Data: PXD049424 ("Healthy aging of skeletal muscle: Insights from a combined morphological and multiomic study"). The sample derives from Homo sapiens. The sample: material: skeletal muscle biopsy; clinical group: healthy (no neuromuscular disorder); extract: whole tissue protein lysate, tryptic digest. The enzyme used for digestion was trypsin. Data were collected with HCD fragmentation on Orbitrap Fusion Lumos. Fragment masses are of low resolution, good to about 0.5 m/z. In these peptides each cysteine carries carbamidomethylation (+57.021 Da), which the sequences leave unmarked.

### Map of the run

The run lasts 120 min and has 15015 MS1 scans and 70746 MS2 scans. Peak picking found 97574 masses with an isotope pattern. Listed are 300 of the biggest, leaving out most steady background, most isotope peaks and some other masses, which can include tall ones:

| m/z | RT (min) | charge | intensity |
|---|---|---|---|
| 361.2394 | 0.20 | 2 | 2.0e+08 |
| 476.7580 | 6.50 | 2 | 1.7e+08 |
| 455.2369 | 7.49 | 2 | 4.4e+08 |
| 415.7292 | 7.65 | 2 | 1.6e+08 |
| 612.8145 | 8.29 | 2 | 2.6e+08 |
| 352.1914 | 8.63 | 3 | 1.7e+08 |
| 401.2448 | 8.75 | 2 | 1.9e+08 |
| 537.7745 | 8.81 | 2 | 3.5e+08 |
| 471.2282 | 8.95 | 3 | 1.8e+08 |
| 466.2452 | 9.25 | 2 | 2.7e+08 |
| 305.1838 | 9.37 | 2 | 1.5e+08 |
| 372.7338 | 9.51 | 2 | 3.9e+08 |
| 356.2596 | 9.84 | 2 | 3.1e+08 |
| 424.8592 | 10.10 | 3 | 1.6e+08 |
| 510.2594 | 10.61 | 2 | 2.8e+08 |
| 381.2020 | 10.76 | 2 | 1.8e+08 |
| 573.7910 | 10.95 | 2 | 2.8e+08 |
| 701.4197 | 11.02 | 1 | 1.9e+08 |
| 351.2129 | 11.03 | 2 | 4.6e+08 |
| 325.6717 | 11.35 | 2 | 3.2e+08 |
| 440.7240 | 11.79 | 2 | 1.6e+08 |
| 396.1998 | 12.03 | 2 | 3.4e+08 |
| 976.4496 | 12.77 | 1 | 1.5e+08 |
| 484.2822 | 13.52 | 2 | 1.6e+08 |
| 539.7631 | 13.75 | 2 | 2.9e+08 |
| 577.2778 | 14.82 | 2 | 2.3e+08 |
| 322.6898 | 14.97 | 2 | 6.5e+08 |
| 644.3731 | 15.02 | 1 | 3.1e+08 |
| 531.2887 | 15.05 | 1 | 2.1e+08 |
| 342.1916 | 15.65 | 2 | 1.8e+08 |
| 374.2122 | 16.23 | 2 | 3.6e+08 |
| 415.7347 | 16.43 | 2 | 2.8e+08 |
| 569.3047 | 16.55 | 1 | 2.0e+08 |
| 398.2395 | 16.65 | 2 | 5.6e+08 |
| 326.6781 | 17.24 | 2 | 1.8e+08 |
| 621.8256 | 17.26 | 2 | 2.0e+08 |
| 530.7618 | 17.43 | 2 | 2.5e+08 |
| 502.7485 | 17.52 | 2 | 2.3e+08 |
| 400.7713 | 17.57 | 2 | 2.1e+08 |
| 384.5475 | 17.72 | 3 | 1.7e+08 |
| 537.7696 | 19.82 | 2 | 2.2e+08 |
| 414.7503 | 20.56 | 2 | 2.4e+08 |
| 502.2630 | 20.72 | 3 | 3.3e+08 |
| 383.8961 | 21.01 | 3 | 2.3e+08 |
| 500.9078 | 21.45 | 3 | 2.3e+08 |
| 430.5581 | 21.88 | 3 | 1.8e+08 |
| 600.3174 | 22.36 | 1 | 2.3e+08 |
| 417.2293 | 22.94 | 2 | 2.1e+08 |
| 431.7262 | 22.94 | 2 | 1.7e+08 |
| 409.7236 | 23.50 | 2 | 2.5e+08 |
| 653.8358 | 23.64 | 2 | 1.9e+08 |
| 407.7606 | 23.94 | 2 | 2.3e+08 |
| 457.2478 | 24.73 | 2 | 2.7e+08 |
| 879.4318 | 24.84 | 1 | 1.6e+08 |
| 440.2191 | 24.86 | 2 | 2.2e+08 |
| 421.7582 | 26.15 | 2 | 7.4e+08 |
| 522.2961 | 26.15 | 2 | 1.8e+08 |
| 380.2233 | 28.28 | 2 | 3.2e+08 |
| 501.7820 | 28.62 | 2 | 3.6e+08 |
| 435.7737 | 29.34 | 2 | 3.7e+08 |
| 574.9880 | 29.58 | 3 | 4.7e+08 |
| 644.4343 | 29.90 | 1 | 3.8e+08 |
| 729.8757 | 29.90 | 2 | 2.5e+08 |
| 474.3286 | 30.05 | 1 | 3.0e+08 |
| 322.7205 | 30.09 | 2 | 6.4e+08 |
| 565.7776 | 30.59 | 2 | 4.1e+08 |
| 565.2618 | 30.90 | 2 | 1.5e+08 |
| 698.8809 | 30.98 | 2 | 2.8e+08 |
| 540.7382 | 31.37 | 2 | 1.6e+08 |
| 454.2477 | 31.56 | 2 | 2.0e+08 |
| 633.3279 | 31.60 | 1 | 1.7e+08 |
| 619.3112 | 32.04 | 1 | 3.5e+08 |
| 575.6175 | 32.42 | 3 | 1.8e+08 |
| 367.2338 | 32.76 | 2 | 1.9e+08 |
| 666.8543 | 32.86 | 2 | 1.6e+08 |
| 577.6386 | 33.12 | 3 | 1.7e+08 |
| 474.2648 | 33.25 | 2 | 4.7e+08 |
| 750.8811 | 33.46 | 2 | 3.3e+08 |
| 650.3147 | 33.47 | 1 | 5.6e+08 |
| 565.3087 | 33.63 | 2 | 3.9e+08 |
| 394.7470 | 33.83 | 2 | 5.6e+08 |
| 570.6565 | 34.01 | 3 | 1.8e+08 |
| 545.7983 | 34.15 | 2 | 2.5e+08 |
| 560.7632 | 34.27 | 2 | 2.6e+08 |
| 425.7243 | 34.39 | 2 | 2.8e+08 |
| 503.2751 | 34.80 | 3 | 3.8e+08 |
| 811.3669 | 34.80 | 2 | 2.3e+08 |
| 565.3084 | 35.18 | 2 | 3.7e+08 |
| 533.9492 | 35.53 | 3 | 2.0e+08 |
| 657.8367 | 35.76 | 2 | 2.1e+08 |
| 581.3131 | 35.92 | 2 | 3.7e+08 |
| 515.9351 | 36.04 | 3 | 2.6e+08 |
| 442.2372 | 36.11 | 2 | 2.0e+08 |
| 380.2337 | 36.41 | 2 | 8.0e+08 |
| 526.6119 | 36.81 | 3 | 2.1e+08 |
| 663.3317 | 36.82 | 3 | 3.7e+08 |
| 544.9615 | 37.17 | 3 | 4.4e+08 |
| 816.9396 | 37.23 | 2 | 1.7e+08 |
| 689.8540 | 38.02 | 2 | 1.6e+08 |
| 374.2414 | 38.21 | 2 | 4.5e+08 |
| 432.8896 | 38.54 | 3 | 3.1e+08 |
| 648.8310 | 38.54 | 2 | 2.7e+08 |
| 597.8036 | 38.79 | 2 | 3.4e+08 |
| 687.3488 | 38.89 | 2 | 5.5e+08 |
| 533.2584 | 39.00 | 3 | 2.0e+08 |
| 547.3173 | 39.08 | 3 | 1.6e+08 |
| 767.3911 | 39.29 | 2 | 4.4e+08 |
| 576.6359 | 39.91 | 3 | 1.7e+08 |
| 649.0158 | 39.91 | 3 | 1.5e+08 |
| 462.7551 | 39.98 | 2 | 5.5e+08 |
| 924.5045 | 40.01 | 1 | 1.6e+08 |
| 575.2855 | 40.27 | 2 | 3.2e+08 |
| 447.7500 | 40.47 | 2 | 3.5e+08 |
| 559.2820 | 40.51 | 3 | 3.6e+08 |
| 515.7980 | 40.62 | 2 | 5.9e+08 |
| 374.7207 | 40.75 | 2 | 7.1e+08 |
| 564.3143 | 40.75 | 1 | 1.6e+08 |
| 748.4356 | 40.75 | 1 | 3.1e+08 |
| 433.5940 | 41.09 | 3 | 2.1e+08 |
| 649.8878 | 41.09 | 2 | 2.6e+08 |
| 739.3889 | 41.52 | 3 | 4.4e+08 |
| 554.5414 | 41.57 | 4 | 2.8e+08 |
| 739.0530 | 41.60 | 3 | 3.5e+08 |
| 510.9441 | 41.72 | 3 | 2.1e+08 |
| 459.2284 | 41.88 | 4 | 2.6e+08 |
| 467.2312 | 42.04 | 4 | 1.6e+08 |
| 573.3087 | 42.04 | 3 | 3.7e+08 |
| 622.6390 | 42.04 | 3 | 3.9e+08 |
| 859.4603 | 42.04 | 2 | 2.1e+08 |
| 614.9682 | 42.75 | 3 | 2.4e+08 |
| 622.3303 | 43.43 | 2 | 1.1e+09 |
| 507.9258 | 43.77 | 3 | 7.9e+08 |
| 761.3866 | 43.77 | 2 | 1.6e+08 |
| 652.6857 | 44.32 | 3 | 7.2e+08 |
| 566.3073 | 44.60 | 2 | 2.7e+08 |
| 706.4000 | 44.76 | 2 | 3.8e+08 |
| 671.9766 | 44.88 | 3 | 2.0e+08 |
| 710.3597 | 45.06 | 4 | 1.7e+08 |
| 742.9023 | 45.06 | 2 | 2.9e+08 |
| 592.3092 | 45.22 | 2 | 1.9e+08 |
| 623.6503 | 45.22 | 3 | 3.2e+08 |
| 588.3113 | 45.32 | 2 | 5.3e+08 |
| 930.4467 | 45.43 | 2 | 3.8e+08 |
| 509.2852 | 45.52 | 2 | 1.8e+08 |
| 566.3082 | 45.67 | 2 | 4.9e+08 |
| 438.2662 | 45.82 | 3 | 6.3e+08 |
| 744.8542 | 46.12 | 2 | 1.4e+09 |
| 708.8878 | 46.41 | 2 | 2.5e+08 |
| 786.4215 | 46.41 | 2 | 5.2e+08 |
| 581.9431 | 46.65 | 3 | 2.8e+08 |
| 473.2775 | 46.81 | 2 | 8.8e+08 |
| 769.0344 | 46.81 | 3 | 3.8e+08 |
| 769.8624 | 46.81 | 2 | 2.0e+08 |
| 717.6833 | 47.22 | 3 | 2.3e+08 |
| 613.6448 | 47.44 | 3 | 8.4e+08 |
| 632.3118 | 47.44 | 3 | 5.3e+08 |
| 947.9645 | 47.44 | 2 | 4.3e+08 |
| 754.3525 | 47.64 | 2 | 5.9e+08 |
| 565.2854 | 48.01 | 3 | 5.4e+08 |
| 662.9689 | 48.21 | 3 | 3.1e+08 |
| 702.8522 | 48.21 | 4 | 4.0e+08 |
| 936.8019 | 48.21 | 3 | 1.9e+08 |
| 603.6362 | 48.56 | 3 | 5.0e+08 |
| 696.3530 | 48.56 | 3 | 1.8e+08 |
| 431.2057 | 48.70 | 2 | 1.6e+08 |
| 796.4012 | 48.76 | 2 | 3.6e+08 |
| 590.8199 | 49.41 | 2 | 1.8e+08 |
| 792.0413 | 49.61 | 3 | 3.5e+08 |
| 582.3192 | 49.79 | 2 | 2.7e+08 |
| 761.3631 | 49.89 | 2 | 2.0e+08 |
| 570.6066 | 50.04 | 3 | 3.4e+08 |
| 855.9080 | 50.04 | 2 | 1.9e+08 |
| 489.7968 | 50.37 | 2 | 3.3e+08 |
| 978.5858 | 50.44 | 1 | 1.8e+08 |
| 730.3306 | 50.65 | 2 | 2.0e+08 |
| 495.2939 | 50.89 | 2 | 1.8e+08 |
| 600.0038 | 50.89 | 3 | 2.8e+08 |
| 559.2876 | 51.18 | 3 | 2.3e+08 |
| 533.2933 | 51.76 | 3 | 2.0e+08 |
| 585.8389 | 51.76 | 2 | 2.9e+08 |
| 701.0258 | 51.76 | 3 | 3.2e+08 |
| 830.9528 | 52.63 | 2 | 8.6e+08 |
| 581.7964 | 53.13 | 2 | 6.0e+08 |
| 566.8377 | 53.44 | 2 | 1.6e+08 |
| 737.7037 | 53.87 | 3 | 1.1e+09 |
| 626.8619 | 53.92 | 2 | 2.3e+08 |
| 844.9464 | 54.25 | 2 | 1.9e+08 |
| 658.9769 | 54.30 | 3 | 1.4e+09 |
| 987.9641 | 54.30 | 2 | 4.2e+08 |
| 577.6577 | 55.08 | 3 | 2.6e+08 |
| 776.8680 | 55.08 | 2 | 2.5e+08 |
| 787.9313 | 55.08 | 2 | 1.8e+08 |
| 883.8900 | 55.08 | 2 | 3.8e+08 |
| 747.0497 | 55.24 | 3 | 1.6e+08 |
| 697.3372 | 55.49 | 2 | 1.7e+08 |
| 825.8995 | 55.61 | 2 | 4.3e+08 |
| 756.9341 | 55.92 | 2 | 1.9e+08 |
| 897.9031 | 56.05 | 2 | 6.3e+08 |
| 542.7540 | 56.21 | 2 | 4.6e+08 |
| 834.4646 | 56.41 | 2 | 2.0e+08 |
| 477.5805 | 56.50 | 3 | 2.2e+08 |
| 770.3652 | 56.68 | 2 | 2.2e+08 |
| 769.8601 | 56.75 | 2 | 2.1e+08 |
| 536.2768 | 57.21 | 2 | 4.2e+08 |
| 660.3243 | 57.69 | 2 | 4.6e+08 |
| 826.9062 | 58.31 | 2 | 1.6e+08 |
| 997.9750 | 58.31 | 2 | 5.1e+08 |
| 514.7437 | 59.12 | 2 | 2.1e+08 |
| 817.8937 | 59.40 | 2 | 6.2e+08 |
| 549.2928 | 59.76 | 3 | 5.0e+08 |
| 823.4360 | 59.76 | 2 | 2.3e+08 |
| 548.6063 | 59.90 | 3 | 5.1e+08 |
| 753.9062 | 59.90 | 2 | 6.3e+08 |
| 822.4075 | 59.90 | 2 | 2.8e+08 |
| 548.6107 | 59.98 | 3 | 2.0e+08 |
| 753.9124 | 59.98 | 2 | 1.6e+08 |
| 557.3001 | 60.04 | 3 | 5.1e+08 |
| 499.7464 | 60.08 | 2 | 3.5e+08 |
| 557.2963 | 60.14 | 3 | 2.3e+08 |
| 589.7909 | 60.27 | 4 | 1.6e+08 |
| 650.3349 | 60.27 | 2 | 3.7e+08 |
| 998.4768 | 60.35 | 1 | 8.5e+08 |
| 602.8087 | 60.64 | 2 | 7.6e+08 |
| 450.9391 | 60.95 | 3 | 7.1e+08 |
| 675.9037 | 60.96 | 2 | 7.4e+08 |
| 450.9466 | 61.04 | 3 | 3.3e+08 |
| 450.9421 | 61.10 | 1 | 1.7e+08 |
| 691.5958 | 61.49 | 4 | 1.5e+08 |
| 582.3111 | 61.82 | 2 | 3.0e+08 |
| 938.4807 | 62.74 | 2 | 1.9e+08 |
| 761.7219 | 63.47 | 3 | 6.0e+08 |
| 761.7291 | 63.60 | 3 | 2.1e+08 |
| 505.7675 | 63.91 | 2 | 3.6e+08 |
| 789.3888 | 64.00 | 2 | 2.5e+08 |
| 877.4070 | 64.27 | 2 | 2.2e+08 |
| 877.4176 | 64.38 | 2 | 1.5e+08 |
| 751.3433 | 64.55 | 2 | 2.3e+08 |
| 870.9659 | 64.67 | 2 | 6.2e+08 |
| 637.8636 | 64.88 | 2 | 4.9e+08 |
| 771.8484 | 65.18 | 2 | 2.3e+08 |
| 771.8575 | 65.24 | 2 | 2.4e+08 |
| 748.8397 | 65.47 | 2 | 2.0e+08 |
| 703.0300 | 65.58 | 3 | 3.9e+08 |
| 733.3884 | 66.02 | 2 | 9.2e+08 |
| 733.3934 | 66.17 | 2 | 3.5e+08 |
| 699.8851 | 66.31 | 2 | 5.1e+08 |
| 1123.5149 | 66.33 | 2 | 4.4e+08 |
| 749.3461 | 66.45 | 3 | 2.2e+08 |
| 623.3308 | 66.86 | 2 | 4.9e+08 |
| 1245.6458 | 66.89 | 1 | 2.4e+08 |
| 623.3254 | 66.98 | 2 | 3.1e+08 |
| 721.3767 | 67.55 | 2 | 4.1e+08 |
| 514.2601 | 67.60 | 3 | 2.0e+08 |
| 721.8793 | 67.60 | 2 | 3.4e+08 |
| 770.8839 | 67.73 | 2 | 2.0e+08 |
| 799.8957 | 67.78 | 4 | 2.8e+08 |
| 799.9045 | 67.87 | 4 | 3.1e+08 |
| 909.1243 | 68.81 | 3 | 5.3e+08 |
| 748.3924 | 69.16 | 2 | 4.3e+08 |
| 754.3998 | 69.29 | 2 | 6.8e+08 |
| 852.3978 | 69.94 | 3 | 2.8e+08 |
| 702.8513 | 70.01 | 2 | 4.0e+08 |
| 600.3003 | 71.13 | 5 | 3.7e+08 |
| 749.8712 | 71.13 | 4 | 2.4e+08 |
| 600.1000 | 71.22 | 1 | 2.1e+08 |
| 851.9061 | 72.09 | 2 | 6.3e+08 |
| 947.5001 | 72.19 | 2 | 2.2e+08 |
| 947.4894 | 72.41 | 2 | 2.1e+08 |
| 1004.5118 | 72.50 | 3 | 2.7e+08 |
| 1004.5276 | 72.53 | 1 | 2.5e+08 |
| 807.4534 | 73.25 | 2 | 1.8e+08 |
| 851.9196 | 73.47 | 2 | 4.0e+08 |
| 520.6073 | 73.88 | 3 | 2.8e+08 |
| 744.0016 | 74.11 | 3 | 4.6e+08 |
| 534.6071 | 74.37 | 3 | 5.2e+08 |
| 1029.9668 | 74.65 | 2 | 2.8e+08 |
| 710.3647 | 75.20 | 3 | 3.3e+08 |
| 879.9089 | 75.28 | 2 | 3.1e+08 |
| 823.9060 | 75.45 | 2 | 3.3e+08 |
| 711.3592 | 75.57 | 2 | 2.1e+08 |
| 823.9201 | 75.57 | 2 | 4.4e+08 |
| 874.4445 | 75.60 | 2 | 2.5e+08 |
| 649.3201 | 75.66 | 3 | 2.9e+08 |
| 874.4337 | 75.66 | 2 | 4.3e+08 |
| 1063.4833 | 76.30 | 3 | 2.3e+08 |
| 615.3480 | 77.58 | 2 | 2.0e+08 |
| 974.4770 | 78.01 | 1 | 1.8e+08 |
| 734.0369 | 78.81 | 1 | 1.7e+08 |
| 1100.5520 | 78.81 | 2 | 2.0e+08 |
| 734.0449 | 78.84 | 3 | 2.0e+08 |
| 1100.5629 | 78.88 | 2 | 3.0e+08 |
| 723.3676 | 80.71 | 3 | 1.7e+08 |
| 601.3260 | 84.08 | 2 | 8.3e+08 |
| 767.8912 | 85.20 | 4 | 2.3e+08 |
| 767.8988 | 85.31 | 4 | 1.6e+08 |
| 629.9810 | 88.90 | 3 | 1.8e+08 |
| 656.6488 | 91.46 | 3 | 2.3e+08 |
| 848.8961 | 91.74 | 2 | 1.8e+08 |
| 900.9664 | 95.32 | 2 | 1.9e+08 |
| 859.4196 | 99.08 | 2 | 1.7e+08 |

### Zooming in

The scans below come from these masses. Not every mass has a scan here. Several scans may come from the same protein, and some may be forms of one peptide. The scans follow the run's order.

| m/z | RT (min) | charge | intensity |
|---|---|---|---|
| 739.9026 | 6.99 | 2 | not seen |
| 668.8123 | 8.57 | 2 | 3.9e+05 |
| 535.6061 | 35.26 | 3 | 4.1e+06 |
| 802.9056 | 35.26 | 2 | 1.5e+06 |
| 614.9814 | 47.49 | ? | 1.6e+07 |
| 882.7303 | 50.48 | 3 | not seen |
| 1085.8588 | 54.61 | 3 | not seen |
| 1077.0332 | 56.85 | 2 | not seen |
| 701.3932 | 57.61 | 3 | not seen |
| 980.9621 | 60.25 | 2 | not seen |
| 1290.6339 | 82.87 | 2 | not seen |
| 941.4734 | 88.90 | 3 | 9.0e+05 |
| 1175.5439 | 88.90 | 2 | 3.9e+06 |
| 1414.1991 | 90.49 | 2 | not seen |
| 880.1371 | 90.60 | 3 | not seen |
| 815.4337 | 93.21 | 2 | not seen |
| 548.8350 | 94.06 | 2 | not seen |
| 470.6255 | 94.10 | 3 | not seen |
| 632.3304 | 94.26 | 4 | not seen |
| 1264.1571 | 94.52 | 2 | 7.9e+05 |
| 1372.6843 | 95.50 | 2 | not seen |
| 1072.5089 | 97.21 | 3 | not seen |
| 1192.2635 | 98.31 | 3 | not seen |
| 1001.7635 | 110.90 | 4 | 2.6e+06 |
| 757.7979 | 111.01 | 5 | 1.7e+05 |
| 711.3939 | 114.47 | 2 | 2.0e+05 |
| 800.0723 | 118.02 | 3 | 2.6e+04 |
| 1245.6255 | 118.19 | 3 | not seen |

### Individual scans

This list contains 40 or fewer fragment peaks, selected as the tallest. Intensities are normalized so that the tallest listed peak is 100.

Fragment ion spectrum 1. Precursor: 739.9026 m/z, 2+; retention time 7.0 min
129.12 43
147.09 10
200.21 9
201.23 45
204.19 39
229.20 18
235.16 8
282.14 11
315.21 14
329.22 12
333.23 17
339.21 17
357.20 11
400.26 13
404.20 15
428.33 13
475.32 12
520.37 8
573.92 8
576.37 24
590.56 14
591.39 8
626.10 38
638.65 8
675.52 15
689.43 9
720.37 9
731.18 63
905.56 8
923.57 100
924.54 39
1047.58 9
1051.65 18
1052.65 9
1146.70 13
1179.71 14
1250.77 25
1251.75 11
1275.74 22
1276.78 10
Fragment assignments: 147.09 y1, 204.19 y2, 333.23 y3, 404.20 y4, 475.32 y5, 576.37 y6, 689.43 y7, 923.57 y9, 1051.65 y10, 1179.71 y12, 590.56 y12++, 1250.77 y13, 626.10 y13++, 675.52 y14++, 229.20 b2, 357.20 b4, 428.33 b5, 1146.70 b12, 573.92 b12++, 1275.74 b13, 638.65 b13++, 129.12 y1-H2O, 315.21 y3-H2O, 905.56 y9-H2O, 282.14 b3-H2O, 339.21 b4-H2O, 201.23 a2, 329.22 a4, 400.26 a5, 731.18 p-H2O++, 924.54 y9 M+1, 1052.65 y10 M+1, 1251.75 y13 M+1, 1276.78 b13 M+1
Sequence: EVAGAKPHITAAEGK (confidence 0.99)
From: MICOS complex subunit MIC60 (IMMT, Q16891)

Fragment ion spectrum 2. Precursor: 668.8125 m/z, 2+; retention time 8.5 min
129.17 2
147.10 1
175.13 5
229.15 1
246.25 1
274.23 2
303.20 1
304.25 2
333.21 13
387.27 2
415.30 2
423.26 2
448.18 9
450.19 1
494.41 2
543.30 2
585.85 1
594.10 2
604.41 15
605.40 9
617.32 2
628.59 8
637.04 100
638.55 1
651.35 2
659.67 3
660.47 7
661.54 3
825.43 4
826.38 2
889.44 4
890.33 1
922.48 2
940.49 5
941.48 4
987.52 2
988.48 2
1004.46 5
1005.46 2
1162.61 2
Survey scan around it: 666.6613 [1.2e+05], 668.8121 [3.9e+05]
Fragment assignments: 175.13 y1, 333.21 y3, 448.18 y4, 889.44 b7, 1004.46 b8, 129.17 a1, 890.33 b7 M+1, 1005.46 b8 M+1
Sequence: REEM[Oxidation]VLDDSAR (confidence 0.99)
From: Sarcoplasmic/endoplasmic reticulum calcium ATPase 1 (ATP2A1, O14983)

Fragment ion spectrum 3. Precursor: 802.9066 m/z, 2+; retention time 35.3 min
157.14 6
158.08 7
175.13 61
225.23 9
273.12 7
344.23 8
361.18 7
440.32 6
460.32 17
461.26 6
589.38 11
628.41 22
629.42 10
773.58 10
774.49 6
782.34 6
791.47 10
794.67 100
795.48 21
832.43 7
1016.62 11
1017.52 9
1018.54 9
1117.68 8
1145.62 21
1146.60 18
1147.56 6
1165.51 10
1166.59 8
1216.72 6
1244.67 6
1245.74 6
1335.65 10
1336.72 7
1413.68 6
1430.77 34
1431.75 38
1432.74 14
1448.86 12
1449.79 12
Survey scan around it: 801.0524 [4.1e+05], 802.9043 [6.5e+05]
Fragment assignments: 175.13 y1, 361.18 y3, 460.32 y4, 589.38 y5, 832.43 y7, 1018.54 y9, 1165.51 y10, 1335.65 y12, 1448.86 y13, 440.32 b4, 773.58 b7, 1016.62 b9, 1145.62 b10, 1244.67 b11, 1430.77 b13, 157.14 y1-H2O, 158.08 y1-NH3, 273.12 y2-NH3, 344.23 y3-NH3, 1431.75 y13-NH3, 1413.68 b13-NH3, 1117.68 a10, 1216.72 a11, 461.26 y4 M+1, 774.49 b7 M+1, 1146.60 b10 M+1, 1166.59 y10 M+1, 1336.72 y12 M+1, 1432.74 y13-NH3 M+1, 1449.79 y13 M+1
Sequence: RIGIFGENEEVADR (confidence 0.99)
From: Sarcoplasmic/endoplasmic reticulum calcium ATPase 1 (ATP2A1, O14983)

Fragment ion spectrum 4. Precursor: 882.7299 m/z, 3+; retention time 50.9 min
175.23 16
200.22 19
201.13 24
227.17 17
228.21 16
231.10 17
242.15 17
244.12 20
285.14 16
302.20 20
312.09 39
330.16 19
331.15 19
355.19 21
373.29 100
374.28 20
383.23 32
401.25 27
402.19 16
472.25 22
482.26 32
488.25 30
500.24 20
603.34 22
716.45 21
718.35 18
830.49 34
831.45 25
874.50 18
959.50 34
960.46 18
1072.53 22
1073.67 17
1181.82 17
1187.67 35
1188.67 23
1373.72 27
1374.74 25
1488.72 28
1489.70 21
Fragment assignments: 373.29 y3, 488.25 y4, 603.34 y5, 716.45 y6, 830.49 y7, 959.50 y8, 1072.53 y9, 1187.67 y10, 1373.72 y12, 330.16 b3, 401.25 b4, 201.13 b4++, 500.24 b5, 355.19 y3-H2O, 383.23 b4-H2O, 482.26 b5-H2O, 231.10 a2, 302.20 a3 or y5++, 472.25 b10++ or a5, 374.28 y3 M+1, 960.46 y8 M+1, 1188.67 y10 M+1, 1374.74 y12 M+1
Sequence: EEAAVATEAASQNGEDLENLDDPEK as its M+1 isotope (confidence 0.75); else EEAAVATEAASQN[Deamidated]GEDLENLDDPEK (confidence 0.20)
From: C->U-editing enzyme APOBEC-2 (APOBEC2, Q9Y235)

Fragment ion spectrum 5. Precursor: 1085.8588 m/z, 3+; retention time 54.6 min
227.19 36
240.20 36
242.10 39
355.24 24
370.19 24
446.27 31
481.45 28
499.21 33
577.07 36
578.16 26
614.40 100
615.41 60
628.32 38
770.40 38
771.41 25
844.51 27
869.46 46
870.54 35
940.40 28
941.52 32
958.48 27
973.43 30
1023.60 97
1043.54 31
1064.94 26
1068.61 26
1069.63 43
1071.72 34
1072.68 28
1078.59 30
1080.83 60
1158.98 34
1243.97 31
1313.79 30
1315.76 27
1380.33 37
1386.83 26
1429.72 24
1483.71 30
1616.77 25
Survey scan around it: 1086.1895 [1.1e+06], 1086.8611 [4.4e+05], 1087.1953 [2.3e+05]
Fragment assignments: 614.40 y5, 844.51 y7, 1071.72 y9, 1313.79 y11, 577.07 y15+++, 1043.54 y19++, 1158.98 y21++, 1243.97 y23++, 242.10 b2, 370.19 b3, 499.21 b4, 628.32 b5, 770.40 b7, 869.46 b8, 940.40 b9, 1072.68 y9 M+1
Sequence: [Acetyl]-AQKEEAAVATEAASQNGEDLENLDDPEKLK (confidence 0.90)
From: C->U-editing enzyme APOBEC-2 (APOBEC2, Q9Y235)

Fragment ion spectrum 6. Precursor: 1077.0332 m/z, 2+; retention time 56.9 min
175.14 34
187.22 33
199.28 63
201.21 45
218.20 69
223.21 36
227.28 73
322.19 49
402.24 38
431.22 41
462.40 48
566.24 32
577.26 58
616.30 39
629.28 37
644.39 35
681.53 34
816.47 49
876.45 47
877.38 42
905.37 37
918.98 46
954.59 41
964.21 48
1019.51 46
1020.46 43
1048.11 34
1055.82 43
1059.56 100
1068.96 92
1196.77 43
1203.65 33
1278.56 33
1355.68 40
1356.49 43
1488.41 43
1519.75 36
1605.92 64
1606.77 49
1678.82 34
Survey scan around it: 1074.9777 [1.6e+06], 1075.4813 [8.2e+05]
Fragment assignments: 218.20 y2, 402.24 y4, 644.39 y6, 816.47 y8, 1355.68 y12, 1605.92 y14, 964.21 y17++, 227.28 b2, 876.45 b15++, 199.28 a2, 1606.77 y14 M+1
Sequence: LLSYASYCIEHGDLELAAK (confidence 0.90)
From: MICOS complex subunit MIC60 (IMMT, Q16891)

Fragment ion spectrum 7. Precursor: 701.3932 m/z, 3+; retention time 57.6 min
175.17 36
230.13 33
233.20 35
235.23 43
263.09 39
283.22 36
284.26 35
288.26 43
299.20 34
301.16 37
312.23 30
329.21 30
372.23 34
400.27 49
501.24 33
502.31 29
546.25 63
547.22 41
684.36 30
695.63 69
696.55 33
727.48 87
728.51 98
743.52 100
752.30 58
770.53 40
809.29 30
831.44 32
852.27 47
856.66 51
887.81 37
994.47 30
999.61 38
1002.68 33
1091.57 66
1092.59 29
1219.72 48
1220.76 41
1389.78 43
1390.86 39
Fragment assignments: 400.27 y4, 770.53 y7, 999.61 y9, 1219.72 y11, 1389.78 y13, 695.63 y13++, 752.30 y14++, 852.27 y16++, 887.81 y17++, 1220.76 y11 M+1, 1390.86 y13 M+1
Sequence: VNNASLIGLGYTQTLRPGVK as its M+1 isotope (confidence 0.80)
From: Non-selective voltage-gated ion channel VDAC3 (VDAC3, Q9Y277), if the peptide is right

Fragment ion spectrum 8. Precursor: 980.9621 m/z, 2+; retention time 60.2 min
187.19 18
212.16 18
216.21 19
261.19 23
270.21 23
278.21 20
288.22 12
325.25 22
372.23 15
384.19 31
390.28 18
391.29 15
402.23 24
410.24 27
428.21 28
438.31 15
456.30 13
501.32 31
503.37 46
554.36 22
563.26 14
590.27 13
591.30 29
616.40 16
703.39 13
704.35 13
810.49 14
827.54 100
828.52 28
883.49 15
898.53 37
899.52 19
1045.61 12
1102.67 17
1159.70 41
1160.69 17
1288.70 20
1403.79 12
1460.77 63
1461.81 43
Fragment assignments: 261.19 y2, 390.28 y3, 503.37 y4, 616.40 y5, 827.54 y7, 898.53 y8, 1045.61 y9, 1102.67 y10, 1159.70 y11, 1288.70 y12, 1403.79 y13, 1460.77 y14, 187.19 b2, 288.22 b3, 402.23 b4, 501.32 b5, 372.23 y3-H2O, 810.49 y7-NH3, 270.21 b3-H2O, 384.19 b4-H2O, 828.52 y7 M+1, 899.52 y8 M+1, 1160.69 y11 M+1, 1461.81 y14 M+1
Sequence: DATNVGDEGGFAPNILENK (confidence 0.99)
From: Alpha-enolase (ENO1, P06733)

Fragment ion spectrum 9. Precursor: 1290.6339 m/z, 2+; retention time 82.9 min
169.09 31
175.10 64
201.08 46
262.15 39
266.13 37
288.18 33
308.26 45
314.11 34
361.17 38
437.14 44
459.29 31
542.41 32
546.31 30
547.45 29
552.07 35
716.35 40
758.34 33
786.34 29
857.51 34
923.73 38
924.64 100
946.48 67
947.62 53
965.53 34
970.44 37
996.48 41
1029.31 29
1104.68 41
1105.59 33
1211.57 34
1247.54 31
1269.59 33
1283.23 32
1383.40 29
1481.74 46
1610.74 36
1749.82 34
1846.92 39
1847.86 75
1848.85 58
Fragment assignments: 459.29 y4, 546.31 y5, 946.48 y9, 1104.68 y11, 1481.74 y14, 1610.74 y15, 169.09 b2, 266.13 b3, 542.41 b5, 758.34 b7, 857.51 b8, 970.44 b9, 201.08 y2-NH3, 361.17 b4-H2O, 1105.59 y11 M+1
Sequence: APPIYTDVLEFDDGTPATMSQIAK (confidence 0.90)
From: Cytochrome c1, heme protein, mitochondrial (CYC1, P08574)

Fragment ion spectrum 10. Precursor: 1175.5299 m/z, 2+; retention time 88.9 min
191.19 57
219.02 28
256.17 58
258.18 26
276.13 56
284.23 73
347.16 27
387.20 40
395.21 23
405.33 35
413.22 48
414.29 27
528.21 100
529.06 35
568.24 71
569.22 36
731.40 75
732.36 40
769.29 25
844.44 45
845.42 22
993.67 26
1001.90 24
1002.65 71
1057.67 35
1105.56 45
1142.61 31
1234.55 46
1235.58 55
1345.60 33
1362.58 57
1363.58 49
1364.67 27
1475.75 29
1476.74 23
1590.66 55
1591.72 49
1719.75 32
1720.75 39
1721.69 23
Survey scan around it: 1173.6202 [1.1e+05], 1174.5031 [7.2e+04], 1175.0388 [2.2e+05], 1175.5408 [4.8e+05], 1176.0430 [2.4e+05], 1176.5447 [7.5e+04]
Fragment assignments: 276.13 y2, 405.33 y3, 568.24 y4, 731.40 y5, 844.44 y6, 1105.56 y8, 1234.55 y9, 1363.58 y10, 1591.72 y12, 1720.75 y13, 1002.65 y15++, 219.02 b2, 347.16 b3, 258.18 y2-H2O, 387.20 y3-H2O, 993.67 y15-H2O++, 191.19 a2, 569.22 y4 M+1, 732.36 y5 M+1, 845.42 y6 M+1, 1364.67 y10 M+1, 1721.69 y13 M+1
Sequence: AFQPWEDIQ[Deamidated]ENFLYYEEK (confidence 0.65); else AFQPWEDIQENFLYYEEK as its M+1 isotope (confidence 0.10)
From: C->U-editing enzyme APOBEC-2 (APOBEC2, Q9Y235), if the peptide is right

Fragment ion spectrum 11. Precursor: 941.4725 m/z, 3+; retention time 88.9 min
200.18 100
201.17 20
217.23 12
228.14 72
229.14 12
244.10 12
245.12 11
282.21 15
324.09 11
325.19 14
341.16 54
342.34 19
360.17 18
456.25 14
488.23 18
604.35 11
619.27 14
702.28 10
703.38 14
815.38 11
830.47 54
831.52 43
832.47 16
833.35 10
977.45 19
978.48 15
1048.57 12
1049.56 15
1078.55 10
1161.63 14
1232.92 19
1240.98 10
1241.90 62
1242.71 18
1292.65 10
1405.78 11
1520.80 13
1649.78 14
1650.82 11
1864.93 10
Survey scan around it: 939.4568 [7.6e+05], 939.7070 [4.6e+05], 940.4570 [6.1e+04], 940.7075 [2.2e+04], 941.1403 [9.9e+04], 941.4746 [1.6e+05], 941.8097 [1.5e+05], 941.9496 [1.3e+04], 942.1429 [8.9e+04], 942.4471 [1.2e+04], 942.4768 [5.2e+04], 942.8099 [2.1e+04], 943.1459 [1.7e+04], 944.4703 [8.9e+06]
Fragment assignments: 604.35 y5, 830.47 y7, 977.45 y8, 1048.57 y9, 1292.65 y11, 1405.78 y12, 703.38 y12++, 1520.80 y13, 1649.78 y14, 1241.90 y21++, 228.14 b2, 341.16 b3, 244.10 y2-H2O, 324.09 b3-NH3, 200.18 a2, 978.48 y8 M+1, 1650.82 y14 M+1
Sequence: NLIPFDQMTIEDLN[Deamidated]EAFPETKLDK (confidence 0.70)
From: ATP synthase peripheral stalk subunit d, mitochondrial (ATP5PD, O75947), if the peptide is right

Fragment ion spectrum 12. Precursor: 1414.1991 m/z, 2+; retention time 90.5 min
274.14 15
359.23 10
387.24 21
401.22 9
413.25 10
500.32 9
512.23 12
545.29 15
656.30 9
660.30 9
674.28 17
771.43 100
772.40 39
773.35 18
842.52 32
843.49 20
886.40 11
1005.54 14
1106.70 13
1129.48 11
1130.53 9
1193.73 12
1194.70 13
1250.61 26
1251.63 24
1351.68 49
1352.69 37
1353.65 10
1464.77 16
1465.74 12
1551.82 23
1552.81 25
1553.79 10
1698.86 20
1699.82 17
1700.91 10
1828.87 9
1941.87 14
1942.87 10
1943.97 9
Fragment assignments: 359.23 y3, 545.29 y5, 674.28 y6, 771.43 y7, 842.52 y8, 1005.54 y9, 1106.70 y10, 1193.73 y11, 1250.61 y12, 1351.68 y13, 1464.77 y14, 1551.82 y15, 1698.86 y16, 1941.87 y18, 387.24 b4, 500.32 b5, 660.30 b6, 773.35 b7, 886.40 b8, 1129.48 b10, 656.30 y6-H2O, 772.40 y7 M+1, 843.49 y8 M+1, 1130.53 b10 M+1, 1251.63 y12 M+1, 1352.69 y13 M+1, 1465.74 y14 M+1, 1552.81 y15 M+1, 1699.82 y16 M+1, 1942.87 y18 M+1
Sequence: VDGDICLLNEFSITGSTYAPEGEVLK (confidence 0.90)
From: Sarcoplasmic/endoplasmic reticulum calcium ATPase 1 (ATP2A1, O14983)

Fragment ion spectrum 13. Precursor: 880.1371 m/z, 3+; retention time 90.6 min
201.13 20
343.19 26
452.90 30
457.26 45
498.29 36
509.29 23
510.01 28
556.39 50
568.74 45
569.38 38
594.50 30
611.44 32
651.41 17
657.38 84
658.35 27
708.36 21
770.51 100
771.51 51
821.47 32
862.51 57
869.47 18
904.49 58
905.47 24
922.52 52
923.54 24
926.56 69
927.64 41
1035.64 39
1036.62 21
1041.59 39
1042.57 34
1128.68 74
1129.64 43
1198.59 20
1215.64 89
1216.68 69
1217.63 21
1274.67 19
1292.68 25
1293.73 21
Fragment assignments: 343.19 y3, 457.26 y4, 556.39 y5, 657.38 y6, 770.51 y7, 869.47 y8, 926.56 y9, 1041.59 y10, 1128.68 y11, 1215.64 y12, 611.44 b6, 708.36 b7, 821.47 b8, 922.52 b9, 1035.64 b10, 1198.59 y12-NH3, 904.49 b9-H2O, 1292.68 b13-H2O, 658.35 y6 M+1, 771.51 y7 M+1, 905.47 b9-H2O M+1, 923.54 b9 M+1, 927.64 y9 M+1, 1036.62 b10 M+1, 1129.64 y11 M+1, 1216.68 y12 M+1, 1293.73 b13-H2O M+1
Sequence: IPADVDPLTITSSLSSDGVLTVNGPR[Methyl] (confidence 0.85)
From: Alpha-crystallin B chain (CRYAB, P02511)

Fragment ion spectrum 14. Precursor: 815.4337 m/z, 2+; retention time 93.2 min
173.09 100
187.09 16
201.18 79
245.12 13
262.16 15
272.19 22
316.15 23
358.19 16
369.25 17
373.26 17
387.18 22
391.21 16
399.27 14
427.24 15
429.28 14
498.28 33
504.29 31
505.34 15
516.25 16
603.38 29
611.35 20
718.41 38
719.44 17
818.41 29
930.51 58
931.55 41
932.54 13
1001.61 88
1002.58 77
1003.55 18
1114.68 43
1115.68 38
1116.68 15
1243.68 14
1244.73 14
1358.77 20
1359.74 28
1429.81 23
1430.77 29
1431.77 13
Fragment assignments: 262.16 y2, 391.21 y3, 504.29 y4, 603.38 y5, 718.41 y6, 930.51 y8, 1001.61 y9, 1114.68 y10, 1243.68 y11, 1358.77 y12, 1429.81 y13, 201.18 b2, 272.19 b3, 387.18 b4, 516.25 b5, 245.12 y2-NH3, 373.26 y3-H2O, 369.25 b4-H2O, 498.28 b5-H2O, 611.35 b6-H2O, 173.09 a2, 719.44 y6 M+1, 931.55 y8 M+1, 1115.68 y10 M+1, 1244.73 y11 M+1
Sequence: SLADELALVDVLEDK (confidence 0.99)
From: L-lactate dehydrogenase B chain (LDHB, P07195)

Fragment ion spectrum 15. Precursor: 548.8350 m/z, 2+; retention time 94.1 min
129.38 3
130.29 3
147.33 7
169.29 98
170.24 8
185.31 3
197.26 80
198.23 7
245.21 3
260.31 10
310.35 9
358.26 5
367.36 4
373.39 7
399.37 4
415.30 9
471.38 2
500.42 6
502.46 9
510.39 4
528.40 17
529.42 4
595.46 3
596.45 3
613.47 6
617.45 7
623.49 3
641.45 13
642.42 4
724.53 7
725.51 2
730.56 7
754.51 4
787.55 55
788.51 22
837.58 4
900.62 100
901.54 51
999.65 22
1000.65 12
Fragment assignments: 147.33 y1, 260.31 y2, 373.39 y3, 502.46 y4, 617.45 y5, 730.56 y6, 787.55 y7, 900.62 y8, 999.65 y9, 500.42 y9++, 197.26 b2, 310.35 b3, 367.36 b4, 595.46 b6, 724.53 b7, 837.58 b8, 130.29 y1-NH3, 169.29 a2, 725.51 b7 M+1, 788.51 y7 M+1, 901.54 y8 M+1, 1000.65 y9 M+1
Sequence: PVIGLDEILK (confidence 0.99)
From: Sarcoplasmic/endoplasmic reticulum calcium ATPase 1 (ATP2A1, O14983)

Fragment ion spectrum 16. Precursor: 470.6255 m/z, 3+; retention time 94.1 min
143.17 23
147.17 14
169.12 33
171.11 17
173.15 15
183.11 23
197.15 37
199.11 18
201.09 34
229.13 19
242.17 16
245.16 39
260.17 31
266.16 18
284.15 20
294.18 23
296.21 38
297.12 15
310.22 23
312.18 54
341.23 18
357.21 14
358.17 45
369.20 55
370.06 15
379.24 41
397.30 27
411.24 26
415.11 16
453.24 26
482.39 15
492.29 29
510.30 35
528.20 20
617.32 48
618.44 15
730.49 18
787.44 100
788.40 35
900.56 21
Relative to scan 15, this peptide measures about 313.20 Da heavier. Recurring here: that scan's y1, y2, y5, y6, y7 and y8. Moved by the same mass: scan 15's b2 to 510.30 (b5 here).
Fragment assignments: 147.17 y1, 260.17 y2, 617.32 y5, 730.49 y6, 787.44 y7, 900.56 y8, 201.09 b2, 411.24 b4, 510.30 b5, 312.18 b6++, 397.30 b8++, 242.17 y2-H2O, 183.11 b2-H2O, 296.21 b3-H2O, 492.29 b5-H2O, 173.15 a2, 618.44 y5 M+1, 788.40 y7 M+1
Sequence: ISLPVIGLDEILK (confidence 0.99)
From: Sarcoplasmic/endoplasmic reticulum calcium ATPase 1 (ATP2A1, O14983)

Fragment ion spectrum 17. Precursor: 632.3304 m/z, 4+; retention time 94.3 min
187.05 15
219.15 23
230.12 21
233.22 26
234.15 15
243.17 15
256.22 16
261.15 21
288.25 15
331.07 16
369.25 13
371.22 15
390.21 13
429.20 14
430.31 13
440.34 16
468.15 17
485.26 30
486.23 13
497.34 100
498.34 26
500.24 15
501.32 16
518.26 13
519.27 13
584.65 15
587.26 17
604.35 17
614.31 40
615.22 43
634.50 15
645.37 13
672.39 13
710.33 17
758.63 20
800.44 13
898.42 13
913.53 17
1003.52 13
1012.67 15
Fragment assignments: 497.34 y4, 913.53 y8, 1012.67 y9, 634.50 y12++, 758.63 y14++, 261.15 b2, 390.21 b3, 898.42 b7, 243.17 b2-H2O, 233.22 a2, 498.34 y4 M+1
Sequence: FLEYETDLTFVGVVGMLDPPRK (confidence 0.99)
From: Sarcoplasmic/endoplasmic reticulum calcium ATPase 1 (ATP2A1, O14983)

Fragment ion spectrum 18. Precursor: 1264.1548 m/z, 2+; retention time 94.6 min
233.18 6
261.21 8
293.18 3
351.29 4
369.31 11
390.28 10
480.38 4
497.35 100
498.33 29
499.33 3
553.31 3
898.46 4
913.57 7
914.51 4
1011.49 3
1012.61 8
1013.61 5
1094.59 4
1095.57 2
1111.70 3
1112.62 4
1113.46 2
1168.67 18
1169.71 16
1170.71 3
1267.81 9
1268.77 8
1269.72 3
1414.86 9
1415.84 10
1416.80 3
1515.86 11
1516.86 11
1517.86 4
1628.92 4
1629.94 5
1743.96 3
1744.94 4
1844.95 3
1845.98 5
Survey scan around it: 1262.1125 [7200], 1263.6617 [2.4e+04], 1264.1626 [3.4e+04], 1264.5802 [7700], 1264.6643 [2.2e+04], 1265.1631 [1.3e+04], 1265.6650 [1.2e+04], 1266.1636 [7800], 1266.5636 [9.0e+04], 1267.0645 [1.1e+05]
Fragment assignments: 497.35 y4, 913.57 y8, 1012.61 y9, 1111.70 y10, 1168.67 y11, 1267.81 y12, 1414.86 y13, 1515.86 y14, 1628.92 y15, 1743.96 y16, 1844.95 y17, 261.21 b2, 390.28 b3, 553.31 b4, 898.46 b7, 1011.49 b8, 1112.62 b9, 1415.84 b12, 480.38 y4-NH3, 1094.59 b9-H2O, 233.18 a2, 498.33 y4 M+1, 914.51 y8 M+1, 1013.61 y9 M+1, 1113.46 b9 M+1, 1169.71 y11 M+1, 1268.77 y12 M+1, 1416.80 b12 M+1, 1516.86 y14 M+1
Sequence: FLEYETDLTFVGVVGMLDPPRK as its M+1 isotope (confidence 0.99)
From: Sarcoplasmic/endoplasmic reticulum calcium ATPase 1 (ATP2A1, O14983)

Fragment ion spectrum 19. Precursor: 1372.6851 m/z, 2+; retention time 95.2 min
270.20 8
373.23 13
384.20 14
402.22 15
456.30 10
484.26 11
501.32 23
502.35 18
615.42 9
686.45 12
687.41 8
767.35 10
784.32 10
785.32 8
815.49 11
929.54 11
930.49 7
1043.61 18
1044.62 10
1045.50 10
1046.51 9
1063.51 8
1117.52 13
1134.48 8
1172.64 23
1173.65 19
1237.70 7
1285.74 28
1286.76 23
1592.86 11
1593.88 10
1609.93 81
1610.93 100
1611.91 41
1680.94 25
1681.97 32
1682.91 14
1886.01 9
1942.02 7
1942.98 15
Fragment assignments: 373.23 y3, 502.35 y4, 615.42 y5, 686.45 y6, 815.49 y7, 929.54 y8, 1043.61 y9, 1172.64 y10, 1285.74 y11, 1609.93 y14, 1680.94 y15, 1942.02 y18, 402.22 b4, 501.32 b5, 1063.51 b11, 1134.48 b12, 1592.86 y14-NH3, 270.20 b3-H2O, 384.20 b4-H2O, 484.26 b5-NH3, 784.32 b8-H2O, 1045.50 b11-H2O, 1117.52 b12-NH3, 930.49 y8 M+1, 1044.62 y9 M+1, 1173.65 y10 M+1, 1286.76 y11 M+1, 1593.88 y14-NH3 M+1, 1610.93 y14 M+1, 1681.97 y15 M+1
Sequence: DATNVGDEGGFAPNILENNEALELLK as its M+1 isotope (confidence 0.85)
From: Beta-enolase (ENO3, P13929)

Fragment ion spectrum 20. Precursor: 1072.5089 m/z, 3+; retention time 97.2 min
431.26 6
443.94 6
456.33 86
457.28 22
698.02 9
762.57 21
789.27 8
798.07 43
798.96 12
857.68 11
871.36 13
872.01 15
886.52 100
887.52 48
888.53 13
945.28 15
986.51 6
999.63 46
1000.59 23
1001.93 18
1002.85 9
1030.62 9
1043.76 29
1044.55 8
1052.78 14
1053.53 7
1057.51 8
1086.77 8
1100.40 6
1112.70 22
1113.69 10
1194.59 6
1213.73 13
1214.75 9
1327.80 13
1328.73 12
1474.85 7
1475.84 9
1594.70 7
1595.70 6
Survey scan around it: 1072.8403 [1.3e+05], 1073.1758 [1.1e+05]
Fragment assignments: 456.33 y4, 886.52 y8, 443.94 y8++, 999.63 y9, 1112.70 y10, 1213.73 y11, 1327.80 y12, 1474.85 y13, 986.51 b9, 1057.51 b10, 1194.59 b11, 698.02 b13++, 762.57 b14++, 1594.70 b15, 798.07 b15++, 871.36 b16++, 945.28 b17++, 1001.93 b18++, 1052.78 b19++, 1043.76 b19-H2O++, 457.28 y4 M+1, 887.52 y8 M+1, 1000.59 y9 M+1, 1113.69 y10 M+1, 1214.75 y11 M+1, 1328.73 y12 M+1, 1595.70 b15 M+1
Sequence: GYLEDEHAAAHAEEAFFNTILPAFDPALR (confidence 0.90)
From: C->U-editing enzyme APOBEC-2 (APOBEC2, Q9Y235)

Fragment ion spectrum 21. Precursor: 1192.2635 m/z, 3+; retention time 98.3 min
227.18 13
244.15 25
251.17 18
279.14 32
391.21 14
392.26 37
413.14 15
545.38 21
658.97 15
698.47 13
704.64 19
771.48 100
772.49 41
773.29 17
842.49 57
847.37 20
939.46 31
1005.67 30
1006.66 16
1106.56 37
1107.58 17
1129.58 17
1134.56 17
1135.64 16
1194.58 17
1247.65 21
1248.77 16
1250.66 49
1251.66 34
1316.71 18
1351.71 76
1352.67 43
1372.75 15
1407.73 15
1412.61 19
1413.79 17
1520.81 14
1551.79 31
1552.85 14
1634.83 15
Relative to scan 12, this peptide measures about 747.39 Da heavier. Shared peaks include scan 12's y5, y7, y8, y9, y10, y12, y13 and y15. Moved by the same mass: scan 12's b4 to 1134.56 (b10 here), b5 to 1247.65 (b11 here), b6 to 1407.73 (b12 here), b7 to 1520.81 (b13 here).
Fragment assignments: 545.38 y5, 771.48 y7, 842.49 y8, 1005.67 y9, 1106.56 y10, 1250.66 y12, 1351.71 y13, 1551.79 y15, 279.14 b2, 392.26 b3, 847.37 b7, 1134.56 b10, 1247.65 b11, 1407.73 b12, 704.64 b12++, 1520.81 b13, 251.17 a2, 772.49 y7 M+1, 1006.66 y9 M+1, 1107.58 y10 M+1, 1248.77 b11 M+1, 1251.66 y12 M+1, 1352.67 y13 M+1, 1552.85 y15 M+1
Sequence: MFIIDKVDGDICLLNEFSITGSTYAPEGEVLK (confidence 0.99)
From: Sarcoplasmic/endoplasmic reticulum calcium ATPase 1 (ATP2A1, O14983)

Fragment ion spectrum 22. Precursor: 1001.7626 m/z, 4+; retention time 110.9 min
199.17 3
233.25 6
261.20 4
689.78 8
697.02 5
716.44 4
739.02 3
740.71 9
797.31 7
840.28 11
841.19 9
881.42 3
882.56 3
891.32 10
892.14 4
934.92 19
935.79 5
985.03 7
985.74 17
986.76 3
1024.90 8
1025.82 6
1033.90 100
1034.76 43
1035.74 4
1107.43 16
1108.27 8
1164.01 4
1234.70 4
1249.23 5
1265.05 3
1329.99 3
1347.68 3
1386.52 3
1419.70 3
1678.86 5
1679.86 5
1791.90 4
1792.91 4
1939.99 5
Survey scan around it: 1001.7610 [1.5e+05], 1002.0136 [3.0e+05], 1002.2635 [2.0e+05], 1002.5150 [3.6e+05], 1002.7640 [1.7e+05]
Fragment assignments: 716.44 y6, 985.74 y8, 697.02 y11++, 740.71 y12++, 797.31 y13++, 891.32 y15++, 934.92 y16++, 985.03 y17++, 1033.90 y18++, 689.78 y18+++, 1107.43 y19++, 1164.01 y20++, 1265.05 y22++, 261.20 b2, 1234.70 b10, 1347.68 b11, 739.02 b12++, 1678.86 b14, 1791.90 b15, 1419.70 b25-H2O++, 233.25 a2, 840.28 b14++ or y14++, 986.76 y8 M+1, 1792.91 b15 M+1
Sequence: LFDQFFGEHLLESDLFPTSTSLSPFYLRPPSFLR (confidence 0.90)
From: Alpha-crystallin B chain (CRYAB, P02511)

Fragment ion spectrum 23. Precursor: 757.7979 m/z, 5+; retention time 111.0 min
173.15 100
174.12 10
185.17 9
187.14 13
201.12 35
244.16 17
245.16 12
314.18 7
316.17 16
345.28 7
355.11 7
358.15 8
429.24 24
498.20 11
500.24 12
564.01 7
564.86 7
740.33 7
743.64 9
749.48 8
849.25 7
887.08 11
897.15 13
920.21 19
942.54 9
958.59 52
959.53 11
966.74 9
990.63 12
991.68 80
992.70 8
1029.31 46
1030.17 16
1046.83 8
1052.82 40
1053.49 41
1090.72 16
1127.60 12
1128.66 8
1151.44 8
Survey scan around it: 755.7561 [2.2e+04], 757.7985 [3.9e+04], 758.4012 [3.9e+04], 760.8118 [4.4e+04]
Fragment assignments: 244.16 y2, 345.28 y3, 990.63 y9, 1127.60 y10, 966.74 y17++, 849.25 y22+++, 887.08 y23+++, 920.21 y24+++, 958.59 y25+++, 1029.31 y27+++, 1052.82 y28+++, 201.12 b2, 498.20 b5-H2O, 173.15 a2, 1128.66 y10 M+1
Sequence: SLADELALVDVLEDKLKGEMMDLQHGSLFLQTPK as its M+1 isotope (confidence 0.80); else SLADELALVDVLEDKLKGEMMDLQHGSLFLQ[Deamidated]TPK (confidence 0.05)
From: L-lactate dehydrogenase B chain (LDHB, P07195)

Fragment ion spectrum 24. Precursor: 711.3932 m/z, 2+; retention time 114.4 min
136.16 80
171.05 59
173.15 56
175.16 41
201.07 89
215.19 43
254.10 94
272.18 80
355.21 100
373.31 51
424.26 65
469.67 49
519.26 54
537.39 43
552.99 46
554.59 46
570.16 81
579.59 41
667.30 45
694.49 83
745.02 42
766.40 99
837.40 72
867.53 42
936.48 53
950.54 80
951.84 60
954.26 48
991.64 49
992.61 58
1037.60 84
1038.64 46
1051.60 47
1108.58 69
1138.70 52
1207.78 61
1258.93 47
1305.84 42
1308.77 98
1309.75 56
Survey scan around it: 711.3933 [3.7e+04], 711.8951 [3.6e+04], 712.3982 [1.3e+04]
Fragment assignments: no assignments
Sequence: not identified

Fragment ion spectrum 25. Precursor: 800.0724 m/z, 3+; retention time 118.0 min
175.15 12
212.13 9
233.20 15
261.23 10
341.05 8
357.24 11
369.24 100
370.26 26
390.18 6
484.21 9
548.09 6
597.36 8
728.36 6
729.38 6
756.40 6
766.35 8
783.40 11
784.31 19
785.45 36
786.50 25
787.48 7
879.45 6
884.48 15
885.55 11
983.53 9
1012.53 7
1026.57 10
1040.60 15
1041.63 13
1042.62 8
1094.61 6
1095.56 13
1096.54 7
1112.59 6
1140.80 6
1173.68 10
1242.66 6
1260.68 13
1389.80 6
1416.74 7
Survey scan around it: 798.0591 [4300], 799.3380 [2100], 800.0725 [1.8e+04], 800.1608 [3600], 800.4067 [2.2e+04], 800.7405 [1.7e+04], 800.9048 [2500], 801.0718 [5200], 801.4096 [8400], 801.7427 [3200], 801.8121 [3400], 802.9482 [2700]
Compared with scan 17, the neutral mass is about 128.10 Da lighter. Recurring here: scan 17's b2 and b3. Shifted by that mass: scan 17's y4 to 369.24 (y3 here), y8 to 785.45 (y7 here), y9 to 884.48 (y8 here).
Fragment assignments: 175.15 y1, 369.24 y3, 484.21 y4, 597.36 y5, 728.36 y6, 785.45 y7, 884.48 y8, 983.53 y9, 1040.60 y10, 261.23 b2, 390.18 b3, 783.40 b6, 766.35 b6-NH3, 1094.61 b9-H2O, 1095.56 b9-NH3, 233.20 a2, 370.26 y3 M+1, 1041.63 y10 M+1, 1096.54 b9-NH3 M+1
Sequence: FLEYETDLTFVGVVGMLDPPR (confidence 0.99)
From: Sarcoplasmic/endoplasmic reticulum calcium ATPase 1 (ATP2A1, O14983)

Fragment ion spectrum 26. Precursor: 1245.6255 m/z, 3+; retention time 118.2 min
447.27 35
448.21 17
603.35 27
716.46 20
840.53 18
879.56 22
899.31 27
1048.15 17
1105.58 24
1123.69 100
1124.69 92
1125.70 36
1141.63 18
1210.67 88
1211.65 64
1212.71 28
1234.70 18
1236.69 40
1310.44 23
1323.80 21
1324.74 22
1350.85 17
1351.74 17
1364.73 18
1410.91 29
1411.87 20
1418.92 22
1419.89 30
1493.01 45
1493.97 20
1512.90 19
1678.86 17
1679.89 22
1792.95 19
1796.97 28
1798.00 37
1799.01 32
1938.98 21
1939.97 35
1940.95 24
Relative to scan 22, the neutral mass is about 269.17 Da lighter. Shared peaks include that scan's b10 and b14. Moved by the same mass, divided by the ion's charge: scan 22's y6 to 447.27 (y4 here), y8 to 716.46 (y6 here), y18++ to 899.31 (y16++ here).
Fragment assignments: 447.27 y4, 603.35 y5, 716.46 y6, 879.56 y7, 1123.69 y9, 1210.67 y10, 1323.80 y11, 1410.91 y12, 1796.97 y16, 899.31 y16++, 1234.70 b10, 1678.86 b14, 1938.98 b16, 1105.58 y9-H2O, 1419.89 b25-H2O++, 1211.65 y10 M+1, 1411.87 y12 M+1, 1798.00 y16 M+1
Sequence: LFDQFFGEHLLESDLFPTSTSLSPFYLRPPSF (confidence 0.90)
From: Alpha-crystallin B chain (CRYAB, P02511)

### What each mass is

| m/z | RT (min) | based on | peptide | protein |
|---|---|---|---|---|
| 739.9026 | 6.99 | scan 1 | EVAGAKPHITAAEGK | IMMT |
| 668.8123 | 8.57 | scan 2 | REEM[Oxidation]VLDDSAR | ATP2A1 |
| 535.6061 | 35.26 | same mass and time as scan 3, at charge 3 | RIGIFGENEEVADR | ATP2A1 |
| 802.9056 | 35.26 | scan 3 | RIGIFGENEEVADR | ATP2A1 |
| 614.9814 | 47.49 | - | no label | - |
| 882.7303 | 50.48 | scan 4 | EEAAVATEAASQNGEDLENLDDPEK as its M+1 isotope (uncertain) | APOBEC2 |
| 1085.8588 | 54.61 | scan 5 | [Acetyl]-AQKEEAAVATEAASQNGEDLENLDDPEKLK | APOBEC2 |
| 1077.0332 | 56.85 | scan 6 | LLSYASYCIEHGDLELAAK | IMMT |
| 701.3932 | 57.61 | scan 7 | VNNASLIGLGYTQTLRPGVK as its M+1 isotope (uncertain) | VDAC3, if the peptide is right |
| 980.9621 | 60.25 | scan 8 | DATNVGDEGGFAPNILENK | ENO1 |
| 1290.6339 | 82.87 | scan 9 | APPIYTDVLEFDDGTPATMSQIAK | CYC1 |
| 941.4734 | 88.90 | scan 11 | NLIPFDQMTIEDLN[Deamidated]EAFPETKLDK (uncertain) | ATP5PD, if the peptide is right |
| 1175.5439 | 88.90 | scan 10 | AFQPWEDIQ[Deamidated]ENFLYYEEK (uncertain) | APOBEC2, if the peptide is right |
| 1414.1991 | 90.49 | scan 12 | VDGDICLLNEFSITGSTYAPEGEVLK | ATP2A1 |
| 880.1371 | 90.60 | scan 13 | IPADVDPLTITSSLSSDGVLTVNGPR[Methyl] | CRYAB |
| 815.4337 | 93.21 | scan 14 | SLADELALVDVLEDK | LDHB |
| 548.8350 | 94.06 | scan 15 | PVIGLDEILK | ATP2A1 |
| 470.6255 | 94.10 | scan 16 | ISLPVIGLDEILK | ATP2A1 |
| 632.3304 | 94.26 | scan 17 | FLEYETDLTFVGVVGMLDPPRK | ATP2A1 |
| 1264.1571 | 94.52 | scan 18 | FLEYETDLTFVGVVGMLDPPRK as its M+1 isotope | ATP2A1 |
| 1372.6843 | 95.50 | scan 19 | DATNVGDEGGFAPNILENNEALELLK as its M+1 isotope | ENO3 |
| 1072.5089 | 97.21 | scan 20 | GYLEDEHAAAHAEEAFFNTILPAFDPALR | APOBEC2 |
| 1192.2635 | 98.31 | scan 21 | MFIIDKVDGDICLLNEFSITGSTYAPEGEVLK | ATP2A1 |
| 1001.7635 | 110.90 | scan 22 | LFDQFFGEHLLESDLFPTSTSLSPFYLRPPSFLR | CRYAB |
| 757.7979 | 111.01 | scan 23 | SLADELALVDVLEDKLKGEMMDLQHGSLFLQTPK as its M+1 isotope (modification uncertain) | LDHB |
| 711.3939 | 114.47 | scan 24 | no label | - |
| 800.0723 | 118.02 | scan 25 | FLEYETDLTFVGVVGMLDPPR | ATP2A1 |
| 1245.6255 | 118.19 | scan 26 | LFDQFFGEHLLESDLFPTSTSLSPFYLRPPSF | CRYAB |

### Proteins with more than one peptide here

- Scans 1 and 6: 2 peptides of MICOS complex subunit MIC60 (IMMT, Q16891). These scans cover residues 316-330 and 690-708 of its 758 residues.
- Scans 2, 3, 12, 15, 16, 17, 18, 21 and 25: 8 peptides of Sarcoplasmic/endoplasmic reticulum calcium ATPase 1 (ATP2A1, O14983). These scans cover residues 366-397, 573-605, 638-651 and 973-985 of its 1001 residues.
- Scans 4, 5 and 20: 3 peptides of C->U-editing enzyme APOBEC-2 (APOBEC2, Q9Y235). These scans cover residues 2-31 and 88-116 of its 224 residues. Scan 10 may belong here too.
- Scans 13, 22 and 26: 3 peptides of Alpha-crystallin B chain (CRYAB, P02511). These scans cover residues 23-56 and 124-149 of its 175 residues.
- Scans 14 and 23: 2 peptides of L-lactate dehydrogenase B chain (LDHB, P07195). These scans cover residues 44-77 of its 334 residues.